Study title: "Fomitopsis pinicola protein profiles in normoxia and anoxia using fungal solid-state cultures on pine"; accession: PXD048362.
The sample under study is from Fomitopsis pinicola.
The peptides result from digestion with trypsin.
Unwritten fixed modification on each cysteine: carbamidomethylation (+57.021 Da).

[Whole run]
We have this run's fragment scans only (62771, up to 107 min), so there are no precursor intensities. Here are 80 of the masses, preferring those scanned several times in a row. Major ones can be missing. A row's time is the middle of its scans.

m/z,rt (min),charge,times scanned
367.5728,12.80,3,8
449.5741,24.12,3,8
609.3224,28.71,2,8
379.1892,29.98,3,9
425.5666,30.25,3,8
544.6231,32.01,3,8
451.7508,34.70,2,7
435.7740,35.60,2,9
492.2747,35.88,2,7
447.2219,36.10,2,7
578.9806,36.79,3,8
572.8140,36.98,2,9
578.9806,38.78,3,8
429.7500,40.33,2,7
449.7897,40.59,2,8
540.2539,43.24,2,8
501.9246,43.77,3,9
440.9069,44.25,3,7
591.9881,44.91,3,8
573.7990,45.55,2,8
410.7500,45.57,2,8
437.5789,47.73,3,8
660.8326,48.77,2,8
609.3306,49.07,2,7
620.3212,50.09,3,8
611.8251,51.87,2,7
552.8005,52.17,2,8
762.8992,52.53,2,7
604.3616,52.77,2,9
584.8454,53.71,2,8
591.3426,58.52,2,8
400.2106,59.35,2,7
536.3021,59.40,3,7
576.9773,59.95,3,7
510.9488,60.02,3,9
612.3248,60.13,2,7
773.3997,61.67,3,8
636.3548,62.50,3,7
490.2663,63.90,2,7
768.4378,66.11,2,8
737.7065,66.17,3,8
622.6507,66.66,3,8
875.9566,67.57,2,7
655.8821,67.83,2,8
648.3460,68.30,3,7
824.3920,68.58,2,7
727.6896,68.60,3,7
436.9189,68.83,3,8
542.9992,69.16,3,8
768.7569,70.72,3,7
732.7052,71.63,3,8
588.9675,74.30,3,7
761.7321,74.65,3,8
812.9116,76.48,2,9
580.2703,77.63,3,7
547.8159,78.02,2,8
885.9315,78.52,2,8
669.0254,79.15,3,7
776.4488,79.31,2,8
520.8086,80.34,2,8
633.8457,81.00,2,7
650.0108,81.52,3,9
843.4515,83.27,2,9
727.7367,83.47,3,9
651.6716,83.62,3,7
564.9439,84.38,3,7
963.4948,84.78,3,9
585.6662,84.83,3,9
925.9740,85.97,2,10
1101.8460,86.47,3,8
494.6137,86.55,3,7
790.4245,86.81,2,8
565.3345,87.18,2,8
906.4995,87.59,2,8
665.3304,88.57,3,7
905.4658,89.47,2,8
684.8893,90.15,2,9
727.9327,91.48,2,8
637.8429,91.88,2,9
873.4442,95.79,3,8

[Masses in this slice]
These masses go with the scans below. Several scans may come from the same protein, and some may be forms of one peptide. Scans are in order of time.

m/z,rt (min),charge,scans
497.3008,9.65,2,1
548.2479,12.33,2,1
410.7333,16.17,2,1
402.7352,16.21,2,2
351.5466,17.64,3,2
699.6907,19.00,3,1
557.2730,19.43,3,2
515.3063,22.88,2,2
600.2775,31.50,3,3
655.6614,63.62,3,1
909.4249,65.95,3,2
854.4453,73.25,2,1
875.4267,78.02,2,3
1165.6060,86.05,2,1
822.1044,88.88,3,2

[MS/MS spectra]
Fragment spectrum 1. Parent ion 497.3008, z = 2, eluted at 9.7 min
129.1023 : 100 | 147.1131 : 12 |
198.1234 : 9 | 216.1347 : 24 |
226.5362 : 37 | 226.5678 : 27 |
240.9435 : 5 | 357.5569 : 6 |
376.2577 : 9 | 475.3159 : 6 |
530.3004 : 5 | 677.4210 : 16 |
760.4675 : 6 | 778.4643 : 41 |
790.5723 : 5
Best hit: SKTTTVTKK, probability 0.99
Source protein: Glutamine synthetase (FOMPIDRAFT_1022323, S8G067, Fomitopsis schrenkii)
What each peak is:
mz,ion
129.1023,y1-H2O+
147.1131,y1+
198.1234,b2-H2O+
216.1347,b2+
376.2577,y3+
677.4210,y6+
760.4675,y7-H2O+
778.4643,y7+

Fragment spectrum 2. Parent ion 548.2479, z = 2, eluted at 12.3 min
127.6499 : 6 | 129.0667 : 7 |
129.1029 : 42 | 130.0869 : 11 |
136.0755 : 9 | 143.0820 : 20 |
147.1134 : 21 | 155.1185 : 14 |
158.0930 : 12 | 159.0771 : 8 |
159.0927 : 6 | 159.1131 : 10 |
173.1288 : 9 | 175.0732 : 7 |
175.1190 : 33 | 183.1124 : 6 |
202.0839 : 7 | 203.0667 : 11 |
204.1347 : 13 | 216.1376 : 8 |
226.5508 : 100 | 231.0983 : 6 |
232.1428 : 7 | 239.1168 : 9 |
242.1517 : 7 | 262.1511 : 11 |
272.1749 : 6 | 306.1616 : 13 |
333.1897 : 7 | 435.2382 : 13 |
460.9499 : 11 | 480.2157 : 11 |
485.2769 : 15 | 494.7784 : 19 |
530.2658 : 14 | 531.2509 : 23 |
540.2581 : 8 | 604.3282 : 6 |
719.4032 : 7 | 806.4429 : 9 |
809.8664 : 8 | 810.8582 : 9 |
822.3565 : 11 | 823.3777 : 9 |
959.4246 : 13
Best hit: none found

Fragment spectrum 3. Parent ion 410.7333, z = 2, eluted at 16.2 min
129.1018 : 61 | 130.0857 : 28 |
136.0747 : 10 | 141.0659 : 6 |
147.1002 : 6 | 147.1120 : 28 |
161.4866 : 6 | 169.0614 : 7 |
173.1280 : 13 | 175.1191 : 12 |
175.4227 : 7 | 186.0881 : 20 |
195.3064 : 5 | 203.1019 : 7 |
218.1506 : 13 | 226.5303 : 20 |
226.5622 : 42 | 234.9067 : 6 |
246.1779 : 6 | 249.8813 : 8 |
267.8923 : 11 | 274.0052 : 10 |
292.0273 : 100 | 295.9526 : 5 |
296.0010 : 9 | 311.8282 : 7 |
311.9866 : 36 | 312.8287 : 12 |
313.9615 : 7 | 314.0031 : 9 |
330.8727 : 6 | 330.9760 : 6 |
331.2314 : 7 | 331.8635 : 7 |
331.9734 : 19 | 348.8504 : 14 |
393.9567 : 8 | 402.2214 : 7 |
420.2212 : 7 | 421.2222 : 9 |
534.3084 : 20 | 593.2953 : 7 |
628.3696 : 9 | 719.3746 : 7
Best hit: KVM[Oxidation]DLAK, probability 0.90
Source protein: Glutamine synthetase (FOMPIDRAFT_1022323, S8G067, Fomitopsis schrenkii)
What each peak is:
mz,ion
129.1018,y1-H2O+
130.0857,y1-NH3+
147.1120,y1+
218.1506,y2+
331.2314,y3+
402.2214,prec-NH3++
593.2953,y5+
628.3696,y6-CH4SO+

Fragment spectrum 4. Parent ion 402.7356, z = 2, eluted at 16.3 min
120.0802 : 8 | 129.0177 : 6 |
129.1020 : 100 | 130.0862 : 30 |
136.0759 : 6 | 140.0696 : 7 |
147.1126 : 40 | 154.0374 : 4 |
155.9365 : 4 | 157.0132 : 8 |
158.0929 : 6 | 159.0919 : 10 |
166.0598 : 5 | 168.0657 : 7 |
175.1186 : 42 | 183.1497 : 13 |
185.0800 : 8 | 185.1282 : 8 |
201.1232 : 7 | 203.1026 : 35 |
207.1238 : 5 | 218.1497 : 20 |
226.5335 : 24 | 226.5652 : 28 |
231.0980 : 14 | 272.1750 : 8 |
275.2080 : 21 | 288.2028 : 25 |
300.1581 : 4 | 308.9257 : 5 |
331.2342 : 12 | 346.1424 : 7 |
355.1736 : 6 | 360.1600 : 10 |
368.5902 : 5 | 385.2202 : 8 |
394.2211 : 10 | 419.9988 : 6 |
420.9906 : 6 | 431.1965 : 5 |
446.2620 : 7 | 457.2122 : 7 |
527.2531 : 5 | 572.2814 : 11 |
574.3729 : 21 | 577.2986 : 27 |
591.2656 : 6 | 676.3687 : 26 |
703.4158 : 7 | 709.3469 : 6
Compared with scan 3, this peptide measures about 16.00 Da lighter. The peaks in common include scan 3's y1+, y2+ and y3+. Shifted by that mass: scan 3's y5+ to 577.2986.
Best hit: KVMDLAK, probability 0.99
Source protein: Glutamine synthetase (FOMPIDRAFT_1022323, S8G067, Fomitopsis schrenkii)
What each peak is:
mz,ion
129.1020,y1-H2O+
130.0862,y1-NH3+
147.1126,y1+
201.1232,y2-NH3+
218.1497,y2+
331.2342,y3+
346.1424,internal VMD
360.1600,internal MDL
394.2211,prec-NH3++
431.1965,internal MDLA
446.2620,y4+
457.2122,b4-NH3+
577.2986,y5+
676.3687,y6+

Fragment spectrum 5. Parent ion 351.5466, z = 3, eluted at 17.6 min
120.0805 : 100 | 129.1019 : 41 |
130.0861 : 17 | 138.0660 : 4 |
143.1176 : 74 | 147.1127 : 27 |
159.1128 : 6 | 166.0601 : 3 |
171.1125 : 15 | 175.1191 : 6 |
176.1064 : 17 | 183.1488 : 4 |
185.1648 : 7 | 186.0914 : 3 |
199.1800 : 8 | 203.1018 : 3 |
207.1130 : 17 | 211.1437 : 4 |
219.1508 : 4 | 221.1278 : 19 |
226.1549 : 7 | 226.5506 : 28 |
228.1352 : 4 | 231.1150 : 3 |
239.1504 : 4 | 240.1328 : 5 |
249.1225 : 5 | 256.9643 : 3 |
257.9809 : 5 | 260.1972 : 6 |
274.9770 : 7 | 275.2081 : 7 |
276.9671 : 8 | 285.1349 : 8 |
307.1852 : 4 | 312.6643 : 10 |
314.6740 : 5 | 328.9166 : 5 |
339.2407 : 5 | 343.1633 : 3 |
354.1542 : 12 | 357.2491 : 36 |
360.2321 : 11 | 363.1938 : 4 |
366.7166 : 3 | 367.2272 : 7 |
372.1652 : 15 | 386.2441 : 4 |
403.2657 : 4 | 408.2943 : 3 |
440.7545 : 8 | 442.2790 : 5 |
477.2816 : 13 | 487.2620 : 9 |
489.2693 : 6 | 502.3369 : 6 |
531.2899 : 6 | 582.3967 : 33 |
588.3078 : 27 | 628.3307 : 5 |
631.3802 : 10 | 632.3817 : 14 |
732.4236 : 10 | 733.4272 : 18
Best hit: VSFHPKPLK, probability 0.99
Source protein: Glutamine synthetase (FOMPIDRAFT_1022323, S8G067, Fomitopsis schrenkii)
What each peak is:
mz,ion
120.0805,imm. F
129.1019,y1-H2O+
130.0861,y1-NH3+
147.1127,y1+
159.1128,a2+
260.1972,y2+
339.2407,y3-H2O+
354.1542,internal SFH-H2O
357.2491,y3+
360.2321,y6++
372.1652,internal SFH
477.2816,y8++
582.3967,y5+

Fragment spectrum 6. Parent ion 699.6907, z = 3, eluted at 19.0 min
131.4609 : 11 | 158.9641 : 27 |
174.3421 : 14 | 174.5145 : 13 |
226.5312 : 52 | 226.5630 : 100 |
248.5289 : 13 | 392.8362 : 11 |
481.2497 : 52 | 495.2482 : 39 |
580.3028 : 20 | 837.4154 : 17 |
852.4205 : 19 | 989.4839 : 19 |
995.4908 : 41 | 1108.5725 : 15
Best hit: LTGRHETGHIGTFSSGVANR, probability 0.90
Source protein: Glutamine synthetase (FOMPIDRAFT_1022323, S8G067, Fomitopsis schrenkii)
What each peak is:
mz,ion
495.2482,b9++
580.3028,b11++
837.4154,y8+
852.4205,b8+
989.4839,b9+
995.4908,y10+
1108.5725,y11+

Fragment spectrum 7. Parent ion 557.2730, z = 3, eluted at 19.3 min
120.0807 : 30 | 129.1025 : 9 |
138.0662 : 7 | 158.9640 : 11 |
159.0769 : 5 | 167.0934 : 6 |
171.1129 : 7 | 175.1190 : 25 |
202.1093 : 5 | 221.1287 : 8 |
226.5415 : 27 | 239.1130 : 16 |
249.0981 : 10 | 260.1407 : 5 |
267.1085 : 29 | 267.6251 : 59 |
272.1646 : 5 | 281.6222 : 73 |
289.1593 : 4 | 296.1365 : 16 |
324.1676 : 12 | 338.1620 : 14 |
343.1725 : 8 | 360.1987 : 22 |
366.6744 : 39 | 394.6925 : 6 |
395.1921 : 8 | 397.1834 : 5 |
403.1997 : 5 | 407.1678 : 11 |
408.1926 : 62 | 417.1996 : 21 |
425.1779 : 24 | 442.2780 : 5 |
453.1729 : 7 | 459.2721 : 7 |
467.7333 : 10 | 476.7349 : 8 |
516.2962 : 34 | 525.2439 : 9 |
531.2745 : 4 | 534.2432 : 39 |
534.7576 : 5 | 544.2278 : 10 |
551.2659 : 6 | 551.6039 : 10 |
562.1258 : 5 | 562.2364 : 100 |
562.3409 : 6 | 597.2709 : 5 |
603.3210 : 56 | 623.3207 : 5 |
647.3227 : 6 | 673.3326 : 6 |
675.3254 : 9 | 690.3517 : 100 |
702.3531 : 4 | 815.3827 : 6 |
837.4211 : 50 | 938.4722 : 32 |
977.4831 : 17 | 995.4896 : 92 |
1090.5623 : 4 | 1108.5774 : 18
Against scan 6, this peptide measures about 427.25 Da lighter. The peaks in common include that scan's y8+, y10+ and y11+. Shifted by that mass, divided by the ion's charge: scan 6's b8+ to 425.1779 (b4+ here), b9+ to 562.2364 (b5+ here), b9++ to 281.6222 (b5++ here), b11++ to 366.6744 (b7++ here).
Best hit: HETGHIGTFSSGVANR, probability 0.99
Source protein: Glutamine synthetase (FOMPIDRAFT_1022323, S8G067, Fomitopsis schrenkii)
What each peak is:
mz,ion
120.0807,imm. F
159.0769,internal TG
171.1129,internal IG
175.1190,y1+
239.1130,a2+
249.0981,b2-H2O+
267.1085,b2+
281.6222,b5++
289.1593,y2+
296.1365,internal TGH
338.1620,b6++
343.1725,y3-NH3+
360.1987,y3+
366.6744,b7++
397.1834,a4+
407.1678,b4-H2O+
408.1926,b8-H2O++
417.1996,b8++
425.1779,b4+
459.2721,y4+
525.2439,b10-H2O++
534.2432,b10++
544.2278,b5-H2O+
551.2659,prec-H2O+++
551.6039,prec-H2O+++ M+1
562.2364,b5+
597.2709,b12-H2O++
603.3210,y6+
623.3207,y12++
647.3227,a6+
673.3326,y7-NH3+
675.3254,b6+
690.3517,y7+
702.3531,y14++
815.3827,b8-H2O+
837.4211,y8+
938.4722,y9+
977.4831,y10-H2O+
995.4896,y10+
1090.5623,y11-H2O+
1108.5774,y11+

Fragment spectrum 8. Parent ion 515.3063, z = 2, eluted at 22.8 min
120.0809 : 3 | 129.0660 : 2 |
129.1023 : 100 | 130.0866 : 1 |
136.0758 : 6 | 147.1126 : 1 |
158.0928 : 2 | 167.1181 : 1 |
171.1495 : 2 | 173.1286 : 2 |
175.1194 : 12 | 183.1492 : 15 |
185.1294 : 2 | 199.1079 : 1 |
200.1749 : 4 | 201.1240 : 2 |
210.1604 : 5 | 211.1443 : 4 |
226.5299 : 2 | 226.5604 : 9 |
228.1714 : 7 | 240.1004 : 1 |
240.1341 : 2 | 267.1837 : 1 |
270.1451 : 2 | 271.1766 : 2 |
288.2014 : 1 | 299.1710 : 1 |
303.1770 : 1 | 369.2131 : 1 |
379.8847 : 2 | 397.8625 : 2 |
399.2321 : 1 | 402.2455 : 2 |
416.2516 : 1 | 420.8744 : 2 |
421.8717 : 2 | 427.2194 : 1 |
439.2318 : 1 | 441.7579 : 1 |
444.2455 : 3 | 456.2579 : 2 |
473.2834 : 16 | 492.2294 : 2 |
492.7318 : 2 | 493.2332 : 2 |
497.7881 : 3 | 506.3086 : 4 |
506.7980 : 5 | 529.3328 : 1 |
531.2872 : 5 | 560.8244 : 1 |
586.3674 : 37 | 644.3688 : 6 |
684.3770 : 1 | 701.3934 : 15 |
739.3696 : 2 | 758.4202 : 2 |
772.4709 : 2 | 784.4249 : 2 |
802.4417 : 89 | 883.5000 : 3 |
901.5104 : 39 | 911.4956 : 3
Best hit: KVTDIGQLR, probability 0.99
Source protein: Glutamine synthetase (FOMPIDRAFT_1022323, S8G067, Fomitopsis schrenkii)
What each peak is:
mz,ion
158.0928,y1-NH3+
173.1286,internal VT-CO
175.1194,y1+
200.1749,a2+
201.1240,internal VT
210.1604,b2-H2O+
211.1443,b2-NH3+
228.1714,b2+
271.1766,y2-NH3+
288.2014,y2+
299.1710,internal IGQ
399.2321,y3-NH3+
416.2516,a4+
427.2194,b4-NH3+
444.2455,b4+
456.2579,y4-NH3+
473.2834,y4+
506.7980,prec-NH3++
586.3674,y5+
701.3934,y6+
784.4249,y7-H2O+
802.4417,y7+
883.5000,y8-H2O+
901.5104,y8+

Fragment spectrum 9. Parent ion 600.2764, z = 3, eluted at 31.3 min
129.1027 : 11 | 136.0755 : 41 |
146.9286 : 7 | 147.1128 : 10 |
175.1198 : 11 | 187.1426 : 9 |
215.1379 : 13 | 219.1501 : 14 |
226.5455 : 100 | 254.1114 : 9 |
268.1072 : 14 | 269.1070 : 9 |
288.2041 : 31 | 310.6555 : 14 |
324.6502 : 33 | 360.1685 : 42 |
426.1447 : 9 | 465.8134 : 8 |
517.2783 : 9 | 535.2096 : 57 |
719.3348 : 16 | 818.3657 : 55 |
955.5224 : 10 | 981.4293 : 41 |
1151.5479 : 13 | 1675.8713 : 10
Best hit: HMEHIAVYGEDNDLR, probability 0.99
Source protein: Glutamine synthetase (FOMPIDRAFT_1022323, S8G067, Fomitopsis schrenkii)
What each peak is:
mz,ion
136.0755,imm. Y
175.1198,y1+
268.1072,b4++
269.1070,b2+
288.2041,y2+
324.6502,b5++
360.1685,b6++
517.2783,y4+
535.2096,b4+
719.3348,b6+
818.3657,y7+
981.4293,y8+
1151.5479,y10+

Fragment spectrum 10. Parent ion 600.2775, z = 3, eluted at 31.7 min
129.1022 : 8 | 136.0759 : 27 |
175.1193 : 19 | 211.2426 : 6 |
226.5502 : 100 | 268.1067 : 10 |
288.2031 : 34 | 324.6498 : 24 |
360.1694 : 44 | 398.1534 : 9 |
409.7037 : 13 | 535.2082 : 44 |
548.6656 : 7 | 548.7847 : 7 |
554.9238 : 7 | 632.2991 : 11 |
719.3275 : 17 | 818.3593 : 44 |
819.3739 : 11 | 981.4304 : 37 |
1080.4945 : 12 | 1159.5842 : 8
The same precursor as scan 9 and at about the same time. Shared peaks include scan 9's b4++, b5++, b6+, b6++, y1+, y2+, y7+ and y8+.
Best hit: HMEHIAVYGEDNDLR, probability 0.99
Source protein: Glutamine synthetase (FOMPIDRAFT_1022323, S8G067, Fomitopsis schrenkii)
What each peak is:
mz,ion
136.0759,imm. Y
175.1193,y1+
268.1067,b4++
288.2031,y2+
324.6498,b5++
360.1694,b6++
398.1534,b3+
409.7037,b7++
535.2082,b4+
632.2991,y5+
719.3275,b6+
818.3593,y7+
981.4304,y8+
1080.4945,y9+

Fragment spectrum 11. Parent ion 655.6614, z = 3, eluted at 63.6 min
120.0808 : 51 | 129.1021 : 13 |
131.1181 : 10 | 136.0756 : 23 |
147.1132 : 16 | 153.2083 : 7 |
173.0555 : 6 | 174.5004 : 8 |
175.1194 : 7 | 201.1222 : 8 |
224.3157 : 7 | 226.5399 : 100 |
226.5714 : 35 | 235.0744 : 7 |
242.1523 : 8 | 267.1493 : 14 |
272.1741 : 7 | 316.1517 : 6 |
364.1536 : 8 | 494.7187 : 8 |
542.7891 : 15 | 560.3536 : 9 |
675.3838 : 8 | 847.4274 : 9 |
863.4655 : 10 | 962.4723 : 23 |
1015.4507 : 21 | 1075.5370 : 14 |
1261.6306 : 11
Best hit: IQAEYVWIDGDDGLRSK, probability 0.99
Source protein: Glutamine synthetase (FOMPIDRAFT_1022323, S8G067, Fomitopsis schrenkii)
What each peak is:
mz,ion
129.1021,y1-H2O+
136.0756,imm. Y
147.1132,y1+
242.1523,b2+
364.1536,internal AEY
560.3536,y5+
675.3838,y6+
847.4274,y8+
962.4723,y9+
1075.5370,y10+
1261.6306,y11+

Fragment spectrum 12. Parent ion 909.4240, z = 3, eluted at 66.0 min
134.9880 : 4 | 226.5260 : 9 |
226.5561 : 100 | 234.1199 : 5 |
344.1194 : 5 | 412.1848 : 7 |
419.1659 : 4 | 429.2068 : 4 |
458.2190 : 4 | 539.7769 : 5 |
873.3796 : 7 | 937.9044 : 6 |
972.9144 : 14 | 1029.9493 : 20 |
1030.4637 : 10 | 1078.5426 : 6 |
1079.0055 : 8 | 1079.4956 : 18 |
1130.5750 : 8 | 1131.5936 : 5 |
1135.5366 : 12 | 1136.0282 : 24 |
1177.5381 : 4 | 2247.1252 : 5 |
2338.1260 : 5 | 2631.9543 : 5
Best hit: GGDNILVLAECYNNDGTPNRTNYR, probability 0.60
Source protein: Glutamine synthetase (FOMPIDRAFT_1022323, S8G067, Fomitopsis schrenkii), if the peptide is right
What each peak is:
mz,ion
344.1194,b4+
539.7769,y9++
972.9144,y16++
1078.5426,y9+
1079.0055,y18++
1135.5366,y19++

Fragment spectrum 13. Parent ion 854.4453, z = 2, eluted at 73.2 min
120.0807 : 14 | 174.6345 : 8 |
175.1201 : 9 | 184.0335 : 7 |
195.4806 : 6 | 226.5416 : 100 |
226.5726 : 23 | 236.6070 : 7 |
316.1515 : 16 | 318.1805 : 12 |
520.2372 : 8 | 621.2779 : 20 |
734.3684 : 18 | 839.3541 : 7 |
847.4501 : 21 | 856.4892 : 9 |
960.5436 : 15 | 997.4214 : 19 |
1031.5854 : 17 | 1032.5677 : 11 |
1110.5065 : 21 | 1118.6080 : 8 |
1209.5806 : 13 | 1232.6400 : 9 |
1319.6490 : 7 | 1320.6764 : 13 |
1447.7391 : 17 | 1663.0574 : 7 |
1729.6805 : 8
Best hit: IFGASNSALLLTACGGR, probability 0.99
Source protein: Heme haloperoxidase family profile domain-containing protein (FOMPIDRAFT_99721, S8FKR1, Fomitopsis schrenkii)
What each peak is:
mz,ion
120.0807,imm. F
175.1201,y1+
318.1805,b3+
520.2372,y5+
621.2779,y6+
734.3684,y7+
847.4501,y8+
960.5436,y9+
1031.5854,y10+
1118.6080,y11+
1232.6400,y12+
1319.6490,y13+
1447.7391,y15+
Likely interfering peptide: SIDLAVISADEEGYAR, 2+, precursor 854.92. Ions: b3+ 316.1515, y7+ 839.3541, y9+ 997.4214, y10+ 1110.5065, y11+ 1209.5806

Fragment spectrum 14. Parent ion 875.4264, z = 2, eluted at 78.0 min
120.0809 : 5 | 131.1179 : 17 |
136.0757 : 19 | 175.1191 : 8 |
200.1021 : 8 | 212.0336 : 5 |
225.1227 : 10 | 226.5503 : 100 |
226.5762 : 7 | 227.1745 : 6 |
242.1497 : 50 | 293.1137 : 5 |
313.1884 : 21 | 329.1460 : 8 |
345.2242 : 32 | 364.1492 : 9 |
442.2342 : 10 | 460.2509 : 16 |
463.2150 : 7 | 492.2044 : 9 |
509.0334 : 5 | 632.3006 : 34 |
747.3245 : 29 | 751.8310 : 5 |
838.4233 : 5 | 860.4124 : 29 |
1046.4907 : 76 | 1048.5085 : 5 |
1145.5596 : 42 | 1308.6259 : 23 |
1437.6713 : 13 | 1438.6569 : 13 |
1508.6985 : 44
Relative to scan 11, this peptide measures about 215.12 Da lighter. Shared peaks include scan 11's b2+. Shifted by that mass: that scan's y5+ to 345.2242 (y3+ here), y6+ to 460.2509 (y4+ here), y8+ to 632.3006 (y6+ here), y10+ to 860.4124 (y8+ here), y11+ to 1046.4907 (y9+ here).
Best hit: IQAEYVWIDGDDGLR, probability 0.99
Source protein: Glutamine synthetase (FOMPIDRAFT_1022323, S8G067, Fomitopsis schrenkii)
What each peak is:
mz,ion
136.0757,imm. Y
175.1191,y1+
200.1021,internal QA
225.1227,b2-NH3+
242.1497,b2+
293.1137,internal EY
313.1884,b3+
329.1460,internal QAE
345.2242,y3+
364.1492,internal AEY
442.2342,b4+
460.2509,y4+
632.3006,y6+
747.3245,y7+
860.4124,y8+
1046.4907,y9+
1145.5596,y10+
1308.6259,y11+
1437.6713,y12+
1508.6985,y13+

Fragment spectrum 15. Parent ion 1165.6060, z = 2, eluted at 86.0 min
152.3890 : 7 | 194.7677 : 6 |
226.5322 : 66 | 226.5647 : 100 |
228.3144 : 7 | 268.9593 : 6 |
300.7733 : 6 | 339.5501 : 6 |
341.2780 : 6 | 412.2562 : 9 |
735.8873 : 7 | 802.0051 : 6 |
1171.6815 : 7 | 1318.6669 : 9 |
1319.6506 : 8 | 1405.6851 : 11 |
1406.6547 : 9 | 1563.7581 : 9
Best hit: LINALLESASGPNGTLTMGDISR, probability 0.60
Source protein: Heme haloperoxidase family profile domain-containing protein (FOMPIDRAFT_99721, S8FKR1, Fomitopsis schrenkii), if the peptide is right
What each peak is:
mz,ion
412.2562,b4+
1318.6669,y13+
1405.6851,y14+
1563.7581,y16+

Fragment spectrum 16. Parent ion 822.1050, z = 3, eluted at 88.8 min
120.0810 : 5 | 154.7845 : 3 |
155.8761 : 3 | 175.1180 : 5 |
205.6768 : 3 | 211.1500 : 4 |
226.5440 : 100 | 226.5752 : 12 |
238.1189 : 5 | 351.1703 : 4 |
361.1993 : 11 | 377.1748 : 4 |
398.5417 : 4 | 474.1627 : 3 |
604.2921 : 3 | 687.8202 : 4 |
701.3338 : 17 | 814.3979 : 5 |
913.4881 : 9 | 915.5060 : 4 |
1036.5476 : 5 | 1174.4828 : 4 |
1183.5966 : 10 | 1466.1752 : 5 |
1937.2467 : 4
Best hit: STISAGTHPALFPASIVLPGADWR, probability 0.90
Source protein: Uncharacterized protein (FOMPIDRAFT_1134408, S8DT35, Fomitopsis schrenkii)
What each peak is:
mz,ion
120.0810,imm. F
175.1180,y1+
351.1703,y6++
361.1993,y2+
604.2921,y5+
701.3338,y6+
913.4881,y8+
915.5060,y17-NH3++
1036.5476,b11+
1183.5966,b12+

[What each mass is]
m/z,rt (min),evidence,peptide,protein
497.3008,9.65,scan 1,SKTTTVTKK,Glutamine synthetase (S8G067)
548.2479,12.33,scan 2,no label,-
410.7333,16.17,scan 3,KVM[Oxidation]DLAK,Glutamine synthetase (S8G067)
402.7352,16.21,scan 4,KVMDLAK,Glutamine synthetase (S8G067)
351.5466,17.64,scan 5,VSFHPKPLK,Glutamine synthetase (S8G067)
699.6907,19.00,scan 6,LTGRHETGHIGTFSSGVANR,Glutamine synthetase (S8G067)
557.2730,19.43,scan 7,HETGHIGTFSSGVANR,Glutamine synthetase (S8G067)
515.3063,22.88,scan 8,KVTDIGQLR,Glutamine synthetase (S8G067)
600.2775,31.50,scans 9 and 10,HMEHIAVYGEDNDLR,Glutamine synthetase (S8G067)
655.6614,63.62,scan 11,IQAEYVWIDGDDGLRSK,Glutamine synthetase (S8G067)
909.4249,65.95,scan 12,GGDNILVLAECYNNDGTPNRTNYR (uncertain),"Glutamine synthetase (S8G067), if the peptide is right"
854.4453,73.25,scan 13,IFGASNSALLLTACGGR,Heme haloperoxidase family profile domain-containing protein (S8FKR1)
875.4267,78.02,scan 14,IQAEYVWIDGDDGLR,Glutamine synthetase (S8G067)
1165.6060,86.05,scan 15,LINALLESASGPNGTLTMGDISR (uncertain),"Heme haloperoxidase family profile domain-containing protein (S8FKR1), if the peptide is right"
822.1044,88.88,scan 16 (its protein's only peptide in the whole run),STISAGTHPALFPASIVLPGADWR,Uncharacterized protein (S8DT35) (rests on one peptide)

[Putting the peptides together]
- Scans 1, 3, 4, 5, 6, 7, 8, 9, 10, 11 and 14: 9 peptides of Glutamine synthetase (FOMPIDRAFT_1022323, S8G067, Fomitopsis schrenkii). These scans cover residues 20-51, 112-118, 229-237 and 274-308 of its 353 residues. Scan 12 may belong here too.